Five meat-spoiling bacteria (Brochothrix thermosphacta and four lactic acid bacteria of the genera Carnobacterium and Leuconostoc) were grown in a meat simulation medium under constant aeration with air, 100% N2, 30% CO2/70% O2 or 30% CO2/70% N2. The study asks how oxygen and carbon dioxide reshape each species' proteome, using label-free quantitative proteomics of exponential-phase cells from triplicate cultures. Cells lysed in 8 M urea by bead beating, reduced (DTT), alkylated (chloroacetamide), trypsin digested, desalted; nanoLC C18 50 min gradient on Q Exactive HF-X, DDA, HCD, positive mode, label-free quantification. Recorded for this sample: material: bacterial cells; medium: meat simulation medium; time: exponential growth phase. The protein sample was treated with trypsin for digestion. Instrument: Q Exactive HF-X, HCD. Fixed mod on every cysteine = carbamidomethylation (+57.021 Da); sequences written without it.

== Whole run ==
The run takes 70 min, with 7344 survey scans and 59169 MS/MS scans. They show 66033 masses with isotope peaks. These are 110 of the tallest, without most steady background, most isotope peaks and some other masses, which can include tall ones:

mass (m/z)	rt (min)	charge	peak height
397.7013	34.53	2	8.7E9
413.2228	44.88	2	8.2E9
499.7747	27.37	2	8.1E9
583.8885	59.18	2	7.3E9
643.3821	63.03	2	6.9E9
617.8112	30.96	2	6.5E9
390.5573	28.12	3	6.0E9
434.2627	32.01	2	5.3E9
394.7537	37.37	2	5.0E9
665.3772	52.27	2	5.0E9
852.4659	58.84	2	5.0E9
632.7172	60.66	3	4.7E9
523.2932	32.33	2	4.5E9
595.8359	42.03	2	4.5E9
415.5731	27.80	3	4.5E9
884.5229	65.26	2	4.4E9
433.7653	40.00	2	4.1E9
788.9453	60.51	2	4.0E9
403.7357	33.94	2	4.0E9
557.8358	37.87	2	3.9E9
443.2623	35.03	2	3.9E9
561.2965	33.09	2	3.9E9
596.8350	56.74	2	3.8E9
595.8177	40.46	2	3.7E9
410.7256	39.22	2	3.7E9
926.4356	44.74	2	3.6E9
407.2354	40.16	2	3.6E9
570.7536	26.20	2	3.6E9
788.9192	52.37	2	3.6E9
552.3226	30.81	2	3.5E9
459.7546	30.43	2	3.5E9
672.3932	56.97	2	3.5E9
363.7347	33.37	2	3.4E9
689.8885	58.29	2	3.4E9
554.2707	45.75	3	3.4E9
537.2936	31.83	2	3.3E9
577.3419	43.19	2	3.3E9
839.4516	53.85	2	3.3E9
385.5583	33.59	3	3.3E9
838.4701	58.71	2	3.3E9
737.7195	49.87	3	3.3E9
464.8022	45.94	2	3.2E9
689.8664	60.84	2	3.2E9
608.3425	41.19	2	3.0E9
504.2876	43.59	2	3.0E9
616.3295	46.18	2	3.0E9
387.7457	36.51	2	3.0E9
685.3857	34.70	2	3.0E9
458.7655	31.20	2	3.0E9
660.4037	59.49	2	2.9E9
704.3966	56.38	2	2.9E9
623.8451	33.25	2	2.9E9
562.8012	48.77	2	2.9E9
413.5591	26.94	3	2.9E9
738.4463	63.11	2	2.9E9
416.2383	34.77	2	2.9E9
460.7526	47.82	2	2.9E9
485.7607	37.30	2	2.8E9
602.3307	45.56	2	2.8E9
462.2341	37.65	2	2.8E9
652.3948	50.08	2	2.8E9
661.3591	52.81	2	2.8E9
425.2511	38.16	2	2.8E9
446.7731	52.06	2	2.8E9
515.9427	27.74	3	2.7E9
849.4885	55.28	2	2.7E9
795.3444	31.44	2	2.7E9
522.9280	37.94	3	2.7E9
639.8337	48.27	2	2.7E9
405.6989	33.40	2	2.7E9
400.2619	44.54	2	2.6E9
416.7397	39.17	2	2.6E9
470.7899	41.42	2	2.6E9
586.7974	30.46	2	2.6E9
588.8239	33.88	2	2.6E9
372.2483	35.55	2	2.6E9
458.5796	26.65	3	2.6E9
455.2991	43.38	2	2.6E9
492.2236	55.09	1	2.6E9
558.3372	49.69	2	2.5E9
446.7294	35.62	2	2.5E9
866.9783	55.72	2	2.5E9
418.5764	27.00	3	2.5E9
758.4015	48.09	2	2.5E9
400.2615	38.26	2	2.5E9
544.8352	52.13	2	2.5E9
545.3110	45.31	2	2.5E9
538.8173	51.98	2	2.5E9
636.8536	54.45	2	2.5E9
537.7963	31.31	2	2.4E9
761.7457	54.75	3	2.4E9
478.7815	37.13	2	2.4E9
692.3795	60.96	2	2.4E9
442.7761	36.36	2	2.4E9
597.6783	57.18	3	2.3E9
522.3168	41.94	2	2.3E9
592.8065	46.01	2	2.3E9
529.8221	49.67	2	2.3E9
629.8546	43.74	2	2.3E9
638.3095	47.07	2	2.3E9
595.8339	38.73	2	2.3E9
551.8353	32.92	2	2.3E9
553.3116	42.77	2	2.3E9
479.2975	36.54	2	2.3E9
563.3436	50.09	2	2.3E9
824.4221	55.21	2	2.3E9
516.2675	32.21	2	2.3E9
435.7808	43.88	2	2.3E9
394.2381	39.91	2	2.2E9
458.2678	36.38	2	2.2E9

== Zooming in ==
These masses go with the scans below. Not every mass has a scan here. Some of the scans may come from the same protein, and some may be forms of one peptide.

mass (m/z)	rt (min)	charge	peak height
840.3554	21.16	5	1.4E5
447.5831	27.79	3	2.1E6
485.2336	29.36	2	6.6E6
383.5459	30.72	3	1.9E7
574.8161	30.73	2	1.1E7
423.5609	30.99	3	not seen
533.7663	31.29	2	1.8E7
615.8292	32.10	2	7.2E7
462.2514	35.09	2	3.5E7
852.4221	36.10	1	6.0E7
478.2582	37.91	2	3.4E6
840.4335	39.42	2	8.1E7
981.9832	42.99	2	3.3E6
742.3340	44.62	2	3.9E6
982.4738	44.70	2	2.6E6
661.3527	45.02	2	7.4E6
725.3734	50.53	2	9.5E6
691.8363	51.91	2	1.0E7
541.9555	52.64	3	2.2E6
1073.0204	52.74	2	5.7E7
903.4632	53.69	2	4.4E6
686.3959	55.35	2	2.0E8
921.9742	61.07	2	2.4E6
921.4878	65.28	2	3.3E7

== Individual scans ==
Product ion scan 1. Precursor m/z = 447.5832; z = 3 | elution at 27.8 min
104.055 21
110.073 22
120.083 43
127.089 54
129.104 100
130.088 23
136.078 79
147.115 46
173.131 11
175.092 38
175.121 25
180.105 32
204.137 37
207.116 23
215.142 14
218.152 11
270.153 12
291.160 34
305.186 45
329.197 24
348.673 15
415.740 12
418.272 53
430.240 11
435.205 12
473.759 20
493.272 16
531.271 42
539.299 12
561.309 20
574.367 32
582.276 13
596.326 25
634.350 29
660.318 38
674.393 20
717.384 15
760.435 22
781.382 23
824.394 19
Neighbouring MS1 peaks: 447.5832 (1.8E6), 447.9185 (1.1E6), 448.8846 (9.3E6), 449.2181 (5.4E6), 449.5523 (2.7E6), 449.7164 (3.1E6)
Top candidate: LKHSN(deam)DAGVLTGK
Confidence in the match: very likely
From: Glutamate dehydrogenase (gdhA, A0A1D2LUZ6)
Assigned peaks: 110.073: immonium H; 129.104: y1-H2O; 130.088: y1-NH3; 147.115: y1; 204.137: y2; 291.160: b5^2; 305.186: y3; 348.673: b6^2; 418.272: y4; 574.367: y6; 760.435: y8; 824.394: b8

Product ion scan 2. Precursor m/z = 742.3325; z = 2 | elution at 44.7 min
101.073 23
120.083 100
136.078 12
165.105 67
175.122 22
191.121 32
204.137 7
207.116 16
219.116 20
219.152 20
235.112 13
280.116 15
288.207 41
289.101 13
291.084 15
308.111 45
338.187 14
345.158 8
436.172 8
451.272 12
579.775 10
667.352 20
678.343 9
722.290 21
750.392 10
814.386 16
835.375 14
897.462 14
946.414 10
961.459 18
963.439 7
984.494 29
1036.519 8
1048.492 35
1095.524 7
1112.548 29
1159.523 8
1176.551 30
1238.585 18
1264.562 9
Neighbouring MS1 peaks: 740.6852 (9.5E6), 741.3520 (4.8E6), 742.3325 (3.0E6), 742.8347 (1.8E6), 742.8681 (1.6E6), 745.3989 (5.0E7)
Top candidate: FCQSFM(ox)SELYR
Confidence in the match: near certain
From: Glutamate dehydrogenase (gdhA, A0A1D2LUZ6)
Assigned peaks: 101.073: immonium Q; 120.083: immonium F; 136.078: immonium Y; 175.122: y1; 207.116: int. SF-CO; 235.112: int. SF; 280.116: a2; 289.101: int. CQ; 308.111: b2; 338.187: y2; 436.172: b3; 451.272: y3; 579.775: y9-H2O^2; 667.352: y5; 750.392: y6-CH4SO; 814.386: y6; 897.462: y7-CH4SO; 961.459: y7; 984.494: y8-CH4SO; 1048.492: y8; 1112.548: y9-CH4SO; 1159.523: y9-NH3; 1176.551: y9

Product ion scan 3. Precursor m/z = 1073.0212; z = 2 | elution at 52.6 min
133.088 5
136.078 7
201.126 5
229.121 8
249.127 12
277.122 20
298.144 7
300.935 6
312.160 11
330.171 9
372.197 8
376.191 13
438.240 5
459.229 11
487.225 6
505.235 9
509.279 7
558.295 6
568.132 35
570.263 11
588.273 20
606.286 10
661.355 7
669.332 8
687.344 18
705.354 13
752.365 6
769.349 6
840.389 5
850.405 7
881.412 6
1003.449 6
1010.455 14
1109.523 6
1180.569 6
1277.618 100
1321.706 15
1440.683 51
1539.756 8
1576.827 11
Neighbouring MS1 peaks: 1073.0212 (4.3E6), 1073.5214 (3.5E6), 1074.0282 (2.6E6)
Top candidate: EFLDTVYPAVEENEAYQK
Confidence in the match: near certain
From: Glutamate dehydrogenase (gdhA, A0A1D2LUZ6)
Assigned peaks: 136.078: immonium Y; 201.126: int. TV; 229.121: int. LD; 249.127: a2; 277.122: b2; 312.160: int. LDT-H2O; 330.171: int. LDT; 372.197: b3-H2O; 376.191: int. FLD; 438.240: y3; 487.225: b4-H2O; 505.235: b4; 509.279: y4; 588.273: b5-H2O; 606.286: b5; 687.344: b6-H2O; 705.354: b6; 752.365: y6; 850.405: b7-H2O; 881.412: y7; 1010.455: y8; 1109.523: y9; 1180.569: y10; 1277.618: y11; 1440.683: y12; 1539.756: y13

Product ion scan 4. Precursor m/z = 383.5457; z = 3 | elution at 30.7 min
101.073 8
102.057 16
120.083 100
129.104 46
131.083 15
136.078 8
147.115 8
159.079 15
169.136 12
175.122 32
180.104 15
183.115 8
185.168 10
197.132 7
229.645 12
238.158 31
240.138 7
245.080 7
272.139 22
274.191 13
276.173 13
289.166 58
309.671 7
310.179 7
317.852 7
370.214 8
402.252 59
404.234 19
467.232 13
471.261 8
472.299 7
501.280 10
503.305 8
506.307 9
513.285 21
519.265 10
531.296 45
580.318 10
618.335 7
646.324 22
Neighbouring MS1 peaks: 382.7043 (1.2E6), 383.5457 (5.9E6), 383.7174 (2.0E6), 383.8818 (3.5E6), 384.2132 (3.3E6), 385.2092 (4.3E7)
Top candidate: FKQVDELNR
Confidence in the match: near certain
From: UDP-N-acetylglucosamine 1-carboxyvinyltransferase (murAB, A0A1D2LBL5)
Assigned peaks: 101.073: immonium Q; 102.057: immonium E; 120.083: immonium F; 175.122: y1; 245.080: int. DE; 272.139: y2-NH3; 276.173: b2; 289.166: y2; 309.671: b5^2; 402.252: y3; 404.234: b3; 471.261: int. KQVD; 501.280: y8^2; 503.305: b4; 513.285: y4-H2O; 531.296: y4; 618.335: b5; 646.324: y5

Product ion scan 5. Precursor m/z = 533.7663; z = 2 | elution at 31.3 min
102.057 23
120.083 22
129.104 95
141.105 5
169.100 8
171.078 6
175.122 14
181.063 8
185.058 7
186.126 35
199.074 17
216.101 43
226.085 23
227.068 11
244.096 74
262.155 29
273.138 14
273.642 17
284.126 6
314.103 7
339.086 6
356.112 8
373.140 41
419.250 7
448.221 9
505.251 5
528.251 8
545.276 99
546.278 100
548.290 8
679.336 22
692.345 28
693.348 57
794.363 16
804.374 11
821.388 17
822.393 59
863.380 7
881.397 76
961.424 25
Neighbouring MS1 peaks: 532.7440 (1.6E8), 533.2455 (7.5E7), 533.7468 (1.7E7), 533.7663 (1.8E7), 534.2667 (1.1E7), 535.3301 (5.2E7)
Top candidate: GKSDMEIMR
Confidence in the match: very likely
From: Glutamate dehydrogenase (gdhA, A0A1D2LUZ6)
Assigned peaks: 102.057: immonium E; 169.100: b2-NH3; 175.122: y1; 186.126: b2; 419.250: y3; 505.251: y8^2; 548.290: y4; 679.336: y5; 794.363: y6; 863.380: y7-H2O; 881.397: y7

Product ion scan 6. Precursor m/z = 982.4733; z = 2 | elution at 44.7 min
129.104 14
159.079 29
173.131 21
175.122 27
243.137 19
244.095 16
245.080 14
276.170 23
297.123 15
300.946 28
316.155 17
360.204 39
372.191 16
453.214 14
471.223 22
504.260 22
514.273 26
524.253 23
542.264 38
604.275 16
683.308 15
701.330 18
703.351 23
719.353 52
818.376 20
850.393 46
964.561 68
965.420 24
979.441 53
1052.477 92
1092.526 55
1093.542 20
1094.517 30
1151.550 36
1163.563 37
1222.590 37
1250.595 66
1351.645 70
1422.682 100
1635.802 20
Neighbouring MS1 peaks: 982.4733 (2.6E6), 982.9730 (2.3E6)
Top candidate: AAN(deam)AGGVATSALEMSQNSQR
Confidence in the match: very likely
From: Glutamate dehydrogenase (gdhA, A0A1D2LUZ6)
Assigned peaks: 159.079: int. SA; 175.122: y1; 243.137: int. LE; 244.095: int. N(deam)AG; 504.260: y4; 524.253: b7-H2O; 542.264: b7; 719.353: y6; 850.393: y7; 979.441: y8; 1092.526: y9; 1163.563: y10; 1250.595: y11; 1351.645: y12; 1422.682: y13; 1635.802: y16

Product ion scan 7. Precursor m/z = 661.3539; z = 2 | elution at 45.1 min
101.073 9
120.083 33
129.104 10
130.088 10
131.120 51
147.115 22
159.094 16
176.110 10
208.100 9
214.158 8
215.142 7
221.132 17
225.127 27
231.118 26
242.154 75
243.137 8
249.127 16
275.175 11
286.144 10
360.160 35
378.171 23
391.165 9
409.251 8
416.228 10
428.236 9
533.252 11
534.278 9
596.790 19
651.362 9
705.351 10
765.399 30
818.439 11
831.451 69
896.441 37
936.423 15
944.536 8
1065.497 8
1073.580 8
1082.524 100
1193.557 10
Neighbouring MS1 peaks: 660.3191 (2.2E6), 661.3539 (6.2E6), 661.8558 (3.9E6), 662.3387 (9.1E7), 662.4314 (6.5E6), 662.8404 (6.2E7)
Top candidate: FTELPTVCVQK
Confidence in the match: near certain
From: N-acetyltransferase (CNY62_03565, A0A291BWH0)
Assigned peaks: 101.073: immonium Q; 120.083: immonium F; 129.104: y1-H2O; 130.088: y1-NH3; 147.115: y1; 221.132: a2; 231.118: b2-H2O; 249.127: b2; 275.175: y2; 360.160: b3-H2O; 378.171: b3; 416.228: y7^2; 534.278: y4; 831.451: y7; 944.536: y8; 1073.580: y9
Probable second peptide in the scan: LQWMNNQYVK/2 at m/z 662.34, with 242.154: b2; 409.251: y3; 428.236: b3; 765.399: y6; 896.441: y7; 1082.524: y8

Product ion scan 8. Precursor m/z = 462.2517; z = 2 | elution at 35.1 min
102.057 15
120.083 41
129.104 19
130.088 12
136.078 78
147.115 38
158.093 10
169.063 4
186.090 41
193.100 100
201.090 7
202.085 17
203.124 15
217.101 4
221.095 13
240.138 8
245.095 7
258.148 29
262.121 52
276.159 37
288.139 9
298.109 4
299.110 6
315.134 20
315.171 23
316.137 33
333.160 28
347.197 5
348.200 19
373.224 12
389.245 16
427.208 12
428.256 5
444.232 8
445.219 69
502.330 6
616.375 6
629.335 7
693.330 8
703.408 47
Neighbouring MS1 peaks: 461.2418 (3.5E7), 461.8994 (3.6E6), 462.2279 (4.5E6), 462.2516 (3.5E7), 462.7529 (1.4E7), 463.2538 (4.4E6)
Top candidate: GYSNIIEK
Confidence in the match: near certain
From: UDP-N-acetylglucosamine 1-carboxyvinyltransferase (murAB, A0A1D2LBL5)
Assigned peaks: 102.057: immonium E; 129.104: y1-H2O; 130.088: y1-NH3; 136.078: immonium Y; 147.115: y1; 193.100: a2; 202.085: int. SN; 221.095: b2; 258.148: y2-H2O; 276.159: y2; 315.171: int. SNI; 389.245: y3; 428.256: int. SNII; 502.330: y4; 616.375: y5; 703.408: y6

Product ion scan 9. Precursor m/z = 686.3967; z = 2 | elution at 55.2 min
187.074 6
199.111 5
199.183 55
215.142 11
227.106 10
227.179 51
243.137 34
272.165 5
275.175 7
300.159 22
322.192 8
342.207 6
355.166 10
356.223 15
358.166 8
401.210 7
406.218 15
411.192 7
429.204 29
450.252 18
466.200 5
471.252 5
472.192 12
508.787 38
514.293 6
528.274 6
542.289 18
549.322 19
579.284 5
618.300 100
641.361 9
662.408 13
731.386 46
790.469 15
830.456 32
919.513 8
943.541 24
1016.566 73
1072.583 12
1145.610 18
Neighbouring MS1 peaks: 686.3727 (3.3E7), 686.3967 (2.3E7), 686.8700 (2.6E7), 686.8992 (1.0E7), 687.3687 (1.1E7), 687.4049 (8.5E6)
Top candidate: ILEPEQLVQFR
Confidence in the match: near certain
From: Glutamate dehydrogenase (gdhA, A0A1D2LUZ6)
Assigned peaks: 199.111: int. EP-CO; 199.183: a2; 215.142: int. LE-CO; 227.106: int. EP; 227.179: b2; 243.137: int. LE; 322.192: y2; 355.166: int. PEQ; 356.223: b3; 450.252: y3; 508.787: y8^2; 549.322: y4; 662.408: y5; 790.469: y6; 919.513: y7; 1016.566: y8; 1145.610: y9
Probable second peptide in the scan: ADIELVIPDMQK/2 at m/z 686.37, with 187.074: b2; 275.175: y2; 300.159: b3; 406.218: y3; 429.204: b4; 542.289: b5; 618.300: y5; 641.361: b6; 731.386: y6; 830.456: y7; 943.541: y8; 1072.583: y9

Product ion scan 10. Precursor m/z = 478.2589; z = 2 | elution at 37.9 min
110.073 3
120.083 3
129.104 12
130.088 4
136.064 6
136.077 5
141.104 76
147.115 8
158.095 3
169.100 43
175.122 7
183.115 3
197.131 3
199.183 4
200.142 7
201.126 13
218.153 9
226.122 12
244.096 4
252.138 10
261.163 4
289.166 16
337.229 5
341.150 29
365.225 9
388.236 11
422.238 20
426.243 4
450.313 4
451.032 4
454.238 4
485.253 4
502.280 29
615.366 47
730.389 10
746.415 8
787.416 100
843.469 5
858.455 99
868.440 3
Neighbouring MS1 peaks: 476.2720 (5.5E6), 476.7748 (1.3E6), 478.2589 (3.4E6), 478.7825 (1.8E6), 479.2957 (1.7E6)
Top candidate: PAGDINVGGR
Confidence in the match: near certain
From: Glutamate dehydrogenase (gdhA, A0A1D2LUZ6)
Assigned peaks: 141.104: a2; 158.095: y1-NH3; 169.100: b2; 175.122: y1; 226.122: b3; 244.096: int. AGD; 289.166: y3; 341.150: b4; 388.236: y4; 426.243: a5; 454.238: b5; 485.253: y5-NH3; 502.280: y5; 615.366: y6; 730.389: y7; 787.416: y8; 858.455: y9

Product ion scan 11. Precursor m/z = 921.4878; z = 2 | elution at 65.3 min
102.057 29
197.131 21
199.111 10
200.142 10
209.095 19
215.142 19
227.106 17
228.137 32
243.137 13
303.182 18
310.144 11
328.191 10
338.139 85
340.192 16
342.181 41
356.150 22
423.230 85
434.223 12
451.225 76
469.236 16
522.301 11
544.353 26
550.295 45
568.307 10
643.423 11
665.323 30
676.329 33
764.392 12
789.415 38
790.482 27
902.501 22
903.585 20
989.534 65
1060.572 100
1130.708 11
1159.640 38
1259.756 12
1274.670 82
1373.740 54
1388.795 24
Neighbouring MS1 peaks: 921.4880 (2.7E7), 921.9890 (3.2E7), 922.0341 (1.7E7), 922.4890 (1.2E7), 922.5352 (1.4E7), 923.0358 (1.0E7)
Top candidate: EPEIVDVASLLNQMGAR
Confidence in the match: near certain
From: UDP-N-acetylglucosamine 1-carboxyvinyltransferase (murAB, A0A1D2LBL5)
Assigned peaks: 102.057: a1; 199.111: a2; 209.095: b2-H2O; 215.142: int. EI-CO; 227.106: b2; 243.137: int. EI; 303.182: y3; 328.191: int. IVD; 338.139: b3-H2O; 340.192: int. PEI; 356.150: b3; 434.223: y4; 451.225: b4-H2O; 469.236: b4; 550.295: b5-H2O; 568.307: b5; 665.323: b6-H2O; 676.329: y6; 764.392: b7-H2O; 789.415: y7; 902.501: y8; 989.534: y9; 1060.572: y10; 1159.640: y11; 1274.670: y12; 1373.740: y13
Probable second peptide in the scan: INNIEENLIFVGQVLK/2 at m/z 922.03, with 228.137: b2; 342.181: b3; 544.353: y5; 643.423: y6; 903.585: y8; 1130.708: y10; 1259.756: y11; 1388.795: y12

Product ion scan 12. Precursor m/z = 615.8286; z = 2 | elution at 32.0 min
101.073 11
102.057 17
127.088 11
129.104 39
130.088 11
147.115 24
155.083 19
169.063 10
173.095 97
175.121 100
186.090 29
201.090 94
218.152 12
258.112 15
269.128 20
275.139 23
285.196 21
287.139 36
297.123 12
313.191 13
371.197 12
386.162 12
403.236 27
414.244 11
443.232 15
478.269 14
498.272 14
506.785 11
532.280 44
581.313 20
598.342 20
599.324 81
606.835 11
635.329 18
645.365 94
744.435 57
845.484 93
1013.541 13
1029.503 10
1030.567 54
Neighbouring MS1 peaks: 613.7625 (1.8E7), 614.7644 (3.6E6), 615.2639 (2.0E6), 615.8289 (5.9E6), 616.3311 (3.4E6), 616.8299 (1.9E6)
Top candidate: AEGQTVIENAAK
Confidence in the match: near certain
From: UDP-N-acetylglucosamine 1-carboxyvinyltransferase (murAB, A0A1D2LBL5)
Assigned peaks: 101.073: immonium Q; 102.057: immonium E; 129.104: y1-H2O; 130.088: y1-NH3; 147.115: y1; 173.095: a2; 186.090: int. GQ; 201.090: b2; 218.152: y2; 258.112: b3; 269.128: int. GQT-H2O; 287.139: int. GQT; 403.236: y4; 414.244: y8-H2O^2; 478.269: y9-H2O^2; 506.785: y10-H2O^2; 532.280: y5; 645.365: y6; 744.435: y7; 845.484: y8; 1013.541: y10-NH3; 1030.567: y10

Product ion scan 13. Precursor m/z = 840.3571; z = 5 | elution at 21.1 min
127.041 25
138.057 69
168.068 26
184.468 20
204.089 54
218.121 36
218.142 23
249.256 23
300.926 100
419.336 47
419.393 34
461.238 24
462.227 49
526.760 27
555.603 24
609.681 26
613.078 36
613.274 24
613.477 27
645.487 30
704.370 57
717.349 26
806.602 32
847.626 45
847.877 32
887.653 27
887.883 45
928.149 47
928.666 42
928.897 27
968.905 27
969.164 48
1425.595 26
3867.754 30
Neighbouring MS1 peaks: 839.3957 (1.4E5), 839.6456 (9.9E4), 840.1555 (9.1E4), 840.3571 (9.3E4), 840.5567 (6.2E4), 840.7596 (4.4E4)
Top candidate: unidentified

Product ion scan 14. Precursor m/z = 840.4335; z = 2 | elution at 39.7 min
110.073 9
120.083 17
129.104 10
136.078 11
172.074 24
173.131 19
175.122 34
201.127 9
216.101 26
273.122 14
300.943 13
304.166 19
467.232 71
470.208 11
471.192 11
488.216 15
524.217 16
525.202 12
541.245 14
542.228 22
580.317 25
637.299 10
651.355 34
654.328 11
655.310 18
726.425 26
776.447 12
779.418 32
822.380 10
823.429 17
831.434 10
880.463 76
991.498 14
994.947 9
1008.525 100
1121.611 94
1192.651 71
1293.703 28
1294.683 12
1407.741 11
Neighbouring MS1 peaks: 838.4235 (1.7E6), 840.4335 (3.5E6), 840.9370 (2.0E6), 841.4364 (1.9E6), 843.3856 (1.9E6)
Top candidate: GNTNTALQTQAIYER
Confidence in the match: near certain
From: Glutamate dehydrogenase (gdhA, A0A1D2LUZ6)
Assigned peaks: 136.078: immonium Y; 172.074: b2; 175.122: y1; 216.101: int. NT; 273.122: b3; 304.166: y2; 467.232: y3; 470.208: b5-H2O; 471.192: b5-NH3; 488.216: b5; 541.245: b6-H2O; 542.228: b6-NH3; 580.317: y4; 651.355: y5; 654.328: b7-H2O; 655.310: b7-NH3; 779.418: y6; 831.434: p-H2O^2; 880.463: y7; 991.498: y8-NH3; 1008.525: y8; 1121.611: y9; 1192.651: y10; 1293.703: y11; 1407.741: y12

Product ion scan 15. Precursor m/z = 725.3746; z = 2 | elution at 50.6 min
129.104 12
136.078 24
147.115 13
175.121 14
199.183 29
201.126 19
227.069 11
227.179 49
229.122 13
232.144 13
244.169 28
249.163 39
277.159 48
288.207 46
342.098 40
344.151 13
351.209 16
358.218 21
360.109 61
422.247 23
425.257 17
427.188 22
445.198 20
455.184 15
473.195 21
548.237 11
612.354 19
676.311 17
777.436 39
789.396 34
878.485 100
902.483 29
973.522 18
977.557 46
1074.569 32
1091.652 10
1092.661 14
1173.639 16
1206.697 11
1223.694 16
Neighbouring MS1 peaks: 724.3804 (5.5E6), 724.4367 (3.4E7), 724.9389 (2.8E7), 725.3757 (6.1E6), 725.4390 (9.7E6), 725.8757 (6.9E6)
Top candidate: EDDLVTGANIAGFK
Confidence in the match: near certain
From: Glutamate dehydrogenase (gdhA, A0A1D2LUZ6)
Assigned peaks: 129.104: y1-H2O; 147.115: y1; 201.126: int. VT; 227.069: b2-H2O; 229.122: int. DL; 277.159: y2-NH3; 342.098: b3-H2O; 344.151: int. DDL; 351.209: y3; 360.109: b3; 422.247: y4; 445.198: a4; 455.184: b4-H2O; 473.195: b4; 777.436: y8; 878.485: y9; 977.557: y10
Probable second peptide in the scan: YLVTAIIQSNDGR/2 at m/z 725.40, with 175.121: y1; 232.144: y2; 676.311: y6; 789.396: y7; 902.483: y8; 973.522: y9; 1074.569: y10; 1173.639: y11

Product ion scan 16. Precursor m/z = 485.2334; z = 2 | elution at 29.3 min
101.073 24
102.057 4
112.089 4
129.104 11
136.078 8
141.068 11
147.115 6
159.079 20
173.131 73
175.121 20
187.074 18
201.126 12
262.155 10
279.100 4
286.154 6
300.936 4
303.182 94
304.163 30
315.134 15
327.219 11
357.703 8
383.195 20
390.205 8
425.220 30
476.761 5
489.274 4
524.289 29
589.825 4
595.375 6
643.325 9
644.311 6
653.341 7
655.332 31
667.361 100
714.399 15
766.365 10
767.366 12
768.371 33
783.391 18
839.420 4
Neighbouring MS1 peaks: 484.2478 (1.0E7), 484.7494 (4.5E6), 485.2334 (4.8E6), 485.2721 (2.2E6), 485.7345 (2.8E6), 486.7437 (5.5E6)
Top candidate: GEQMVYSR
Confidence in the match: near certain
From: N-acetyltransferase (CNY62_03565, A0A291BWH0)
Assigned peaks: 101.073: immonium Q; 102.057: immonium E; 112.089: immonium R-NH3; 136.078: immonium Y; 159.079: a2; 175.121: y1; 187.074: b2; 262.155: y2; 315.134: b3; 383.195: y6-H2O^2; 425.220: y3; 524.289: y4; 655.332: y5; 766.365: y6-NH3; 783.391: y6

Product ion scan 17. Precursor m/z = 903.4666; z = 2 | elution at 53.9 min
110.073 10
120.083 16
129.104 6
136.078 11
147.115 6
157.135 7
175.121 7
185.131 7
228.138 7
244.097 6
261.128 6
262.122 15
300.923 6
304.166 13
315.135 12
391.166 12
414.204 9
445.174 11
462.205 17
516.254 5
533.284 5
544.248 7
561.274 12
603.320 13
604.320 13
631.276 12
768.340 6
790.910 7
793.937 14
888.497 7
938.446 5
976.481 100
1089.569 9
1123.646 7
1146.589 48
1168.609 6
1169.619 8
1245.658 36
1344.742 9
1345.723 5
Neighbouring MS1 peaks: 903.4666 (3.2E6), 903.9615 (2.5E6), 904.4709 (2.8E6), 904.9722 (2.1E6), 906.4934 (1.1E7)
Top candidate: FNEAVVGLPGGCYLGPR
Confidence in the match: near certain
From: UDP-N-acetylglucosamine 1-carboxyvinyltransferase (murAB, A0A1D2LBL5)
Assigned peaks: 120.083: immonium F; 136.078: immonium Y; 175.121: y1; 244.097: int. NE; 262.122: b2; 315.135: int. NEA; 391.166: b3; 414.204: int. NEAV; 445.174: b4-NH3; 462.205: b4; 544.248: b5-NH3; 561.274: b5; 976.481: y9; 1089.569: y10; 1146.589: y11; 1245.658: y12

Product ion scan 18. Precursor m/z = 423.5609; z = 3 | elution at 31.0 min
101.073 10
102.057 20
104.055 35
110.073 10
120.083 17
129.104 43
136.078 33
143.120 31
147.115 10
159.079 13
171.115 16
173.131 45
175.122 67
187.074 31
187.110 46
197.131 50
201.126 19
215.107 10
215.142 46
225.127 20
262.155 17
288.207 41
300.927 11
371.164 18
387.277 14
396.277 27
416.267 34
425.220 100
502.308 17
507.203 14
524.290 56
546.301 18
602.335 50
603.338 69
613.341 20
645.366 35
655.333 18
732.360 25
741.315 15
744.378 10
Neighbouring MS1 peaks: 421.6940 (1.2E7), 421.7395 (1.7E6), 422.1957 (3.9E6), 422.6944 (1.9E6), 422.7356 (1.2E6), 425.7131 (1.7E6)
Top candidate: GIKGEQMVYSR via the M+1 peak
Confidence in the match: near certain
From: N-acetyltransferase (CNY62_03565, A0A291BWH0)
Assigned peaks: 101.073: immonium Q; 102.057: immonium E; 104.055: immonium M; 136.078: immonium Y; 143.120: a2; 171.115: b2; 175.122: y1; 262.155: y2; 425.220: y3; 524.290: y4; 613.341: b6; 655.333: y5; 744.378: b7

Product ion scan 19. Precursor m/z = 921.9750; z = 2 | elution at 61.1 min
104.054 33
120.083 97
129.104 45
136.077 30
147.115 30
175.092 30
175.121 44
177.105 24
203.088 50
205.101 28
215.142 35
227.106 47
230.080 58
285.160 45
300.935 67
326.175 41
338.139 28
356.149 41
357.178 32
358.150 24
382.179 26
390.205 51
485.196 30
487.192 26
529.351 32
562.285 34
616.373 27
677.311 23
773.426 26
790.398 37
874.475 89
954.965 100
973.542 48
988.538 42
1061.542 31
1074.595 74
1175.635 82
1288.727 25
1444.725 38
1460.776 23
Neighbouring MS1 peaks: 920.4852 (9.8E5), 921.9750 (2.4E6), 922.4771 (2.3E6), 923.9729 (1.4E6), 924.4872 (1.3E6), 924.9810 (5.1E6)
Relative to scan 11, the neutral mass is about 0.97 Da heavier. Recurring here: that scan's b2 and b3. Shifted by that mass: scan 11's y6 to 677.311, y7 to 790.398, y10 to 1061.542.
Top candidate: EPEIVDVASLLN(deam)QMGAR
Confidence in the match: very likely
From: UDP-N-acetylglucosamine 1-carboxyvinyltransferase (murAB, A0A1D2LBL5)
Assigned peaks: 104.054: immonium M; 175.121: y1; 227.106: b2; 338.139: b3-H2O; 356.149: b3; 562.285: y5; 677.311: y6; 790.398: y7; 1061.542: y10

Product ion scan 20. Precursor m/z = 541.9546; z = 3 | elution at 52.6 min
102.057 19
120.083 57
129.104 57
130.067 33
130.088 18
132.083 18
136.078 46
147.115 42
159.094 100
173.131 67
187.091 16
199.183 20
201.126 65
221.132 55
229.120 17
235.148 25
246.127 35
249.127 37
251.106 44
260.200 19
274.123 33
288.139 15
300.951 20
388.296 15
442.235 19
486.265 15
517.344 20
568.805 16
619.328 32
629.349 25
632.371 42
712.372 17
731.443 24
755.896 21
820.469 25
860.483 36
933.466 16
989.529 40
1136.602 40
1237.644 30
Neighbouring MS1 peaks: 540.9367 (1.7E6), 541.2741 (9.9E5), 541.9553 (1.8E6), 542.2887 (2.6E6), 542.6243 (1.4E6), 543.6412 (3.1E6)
Top candidate: LSWTFEEVDEKLK
Confidence in the match: near certain
From: Glutamate dehydrogenase (gdhA, A0A1D2LUZ6)
Assigned peaks: 102.057: immonium E; 120.083: immonium F; 129.104: y1-H2O; 130.088: y1-NH3; 147.115: y1; 159.094: immonium W; 173.131: a2; 201.126: b2; 221.132: int. TF-CO; 229.120: int. EV; 246.127: int. SW-CO; 249.127: int. TF; 260.200: y2; 274.123: int. SW; 288.139: int. WT; 388.296: y3; 486.265: y8-H2O^2; 517.344: y4; 568.805: y9^2; 619.328: y10^2; 632.371: y5; 712.372: y11^2; 731.443: y6; 755.896: y12^2; 860.483: y7; 989.529: y8; 1136.602: y9; 1237.644: y10

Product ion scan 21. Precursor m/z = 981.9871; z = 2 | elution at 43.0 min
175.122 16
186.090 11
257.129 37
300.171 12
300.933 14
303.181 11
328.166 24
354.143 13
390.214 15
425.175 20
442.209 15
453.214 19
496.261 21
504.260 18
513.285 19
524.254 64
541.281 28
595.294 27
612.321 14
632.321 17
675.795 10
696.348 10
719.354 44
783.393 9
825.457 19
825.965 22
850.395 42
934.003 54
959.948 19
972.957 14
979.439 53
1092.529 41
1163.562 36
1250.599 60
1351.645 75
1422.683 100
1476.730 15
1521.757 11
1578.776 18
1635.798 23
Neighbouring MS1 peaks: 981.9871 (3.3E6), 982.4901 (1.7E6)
Compared with scan 6, this peptide measures about 0.97 Da lighter. Shared peaks include that scan's y7, y8, y9, y10, y11, y12, y13 and y16. Shifted by that mass: scan 6's b7 to 541.281.
Top candidate: AANAGGVATSALEMSQNSQR
Confidence in the match: near certain
From: Glutamate dehydrogenase (gdhA, A0A1D2LUZ6)
Assigned peaks: 175.122: y1; 186.090: int. AN; 257.129: b3; 300.171: a4; 303.181: y2; 328.166: b4; 390.214: y3; 442.209: b6; 504.260: y4; 513.285: a7; 524.254: b7-NH3; 541.281: b7; 595.294: b8-NH3; 612.321: b8; 632.321: y5; 719.354: y6; 850.395: y7; 979.439: y8; 1092.529: y9; 1163.562: y10; 1250.599: y11; 1351.645: y12; 1422.683: y13; 1521.757: y14; 1578.776: y15; 1635.798: y16

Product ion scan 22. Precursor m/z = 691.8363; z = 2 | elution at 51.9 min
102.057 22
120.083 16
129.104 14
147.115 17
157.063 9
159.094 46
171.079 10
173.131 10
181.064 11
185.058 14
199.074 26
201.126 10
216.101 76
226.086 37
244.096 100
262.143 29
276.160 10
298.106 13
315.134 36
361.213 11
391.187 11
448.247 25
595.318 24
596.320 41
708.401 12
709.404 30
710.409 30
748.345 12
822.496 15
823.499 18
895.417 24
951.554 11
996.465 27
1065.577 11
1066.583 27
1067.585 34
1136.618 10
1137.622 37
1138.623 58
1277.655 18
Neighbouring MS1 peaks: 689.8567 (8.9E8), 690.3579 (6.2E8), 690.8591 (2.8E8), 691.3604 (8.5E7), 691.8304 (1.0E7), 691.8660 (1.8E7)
Compared with scan 20, this peptide measures about 241.18 Da lighter. Shared peaks include that scan's b2 and y1. Moved by the same mass: scan 20's y4 to 276.160 (y2 here), y5 to 391.187 (y3 here), y8 to 748.345 (y6 here), y9 to 895.417 (y7 here), y10 to 996.465 (y8 here).
Top candidate: LSWTFEEVDEK
Confidence in the match: near certain
From: Glutamate dehydrogenase (gdhA, A0A1D2LUZ6)
Assigned peaks: 102.057: immonium E; 120.083: immonium F; 129.104: y1-H2O; 147.115: y1; 159.094: immonium W; 173.131: a2; 201.126: b2; 276.160: y2; 391.187: y3; 748.345: y6; 895.417: y7; 996.465: y8

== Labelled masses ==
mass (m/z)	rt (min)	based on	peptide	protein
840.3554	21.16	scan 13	no label	-
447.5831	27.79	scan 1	LKHSN(deam)DAGVLTGK	gdhA
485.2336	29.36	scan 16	GEQMVYSR	N-acetyltransferase (A0A291BWH0)
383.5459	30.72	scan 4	FKQVDELNR	murAB
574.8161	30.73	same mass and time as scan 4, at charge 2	FKQVDELNR	murAB
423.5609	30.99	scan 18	GIKGEQMVYSR via the M+1 peak	N-acetyltransferase (A0A291BWH0)
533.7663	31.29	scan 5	GKSDMEIMR	gdhA
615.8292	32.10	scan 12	AEGQTVIENAAK	murAB
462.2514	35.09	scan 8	GYSNIIEK	murAB
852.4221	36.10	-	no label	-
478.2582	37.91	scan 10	PAGDINVGGR	gdhA
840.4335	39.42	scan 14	GNTNTALQTQAIYER	gdhA
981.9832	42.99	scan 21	AANAGGVATSALEMSQNSQR	gdhA
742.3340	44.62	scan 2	FCQSFM(ox)SELYR	gdhA
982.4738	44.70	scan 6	AAN(deam)AGGVATSALEMSQNSQR	gdhA
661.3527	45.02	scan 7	FTELPTVCVQK	N-acetyltransferase (A0A291BWH0)
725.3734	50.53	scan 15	EDDLVTGANIAGFK	gdhA
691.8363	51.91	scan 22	LSWTFEEVDEK	gdhA
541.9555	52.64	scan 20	LSWTFEEVDEKLK	gdhA
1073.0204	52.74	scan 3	EFLDTVYPAVEENEAYQK	gdhA
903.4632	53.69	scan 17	FNEAVVGLPGGCYLGPR	murAB
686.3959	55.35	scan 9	ILEPEQLVQFR	gdhA
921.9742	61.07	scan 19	EPEIVDVASLLN(deam)QMGAR	murAB
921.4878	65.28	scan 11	EPEIVDVASLLNQMGAR	murAB

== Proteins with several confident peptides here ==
- Scans 1, 2, 3, 5, 6, 9, 10, 14, 15, 20, 21 and 22: 11 peptides of Glutamate dehydrogenase (gdhA, A0A1D2LUZ6). These scans cover residues 2-16, 33-50, 57-67, 140-159, 168-177, 189-201, 374-406 and 426-439 of its 451 residues.
- Scans 4, 8, 11, 12, 17 and 19: 5 peptides of UDP-N-acetylglucosamine 1-carboxyvinyltransferase (murAB, A0A1D2LBL5). These scans cover residues 108-124, 179-207, 335-343 and 401-408 of its 422 residues.
- Scans 7, 16 and 18: 3 peptides of N-acetyltransferase (CNY62_03565, A0A291BWH0). These scans cover residues 27-37 and 144-154 of its 164 residues.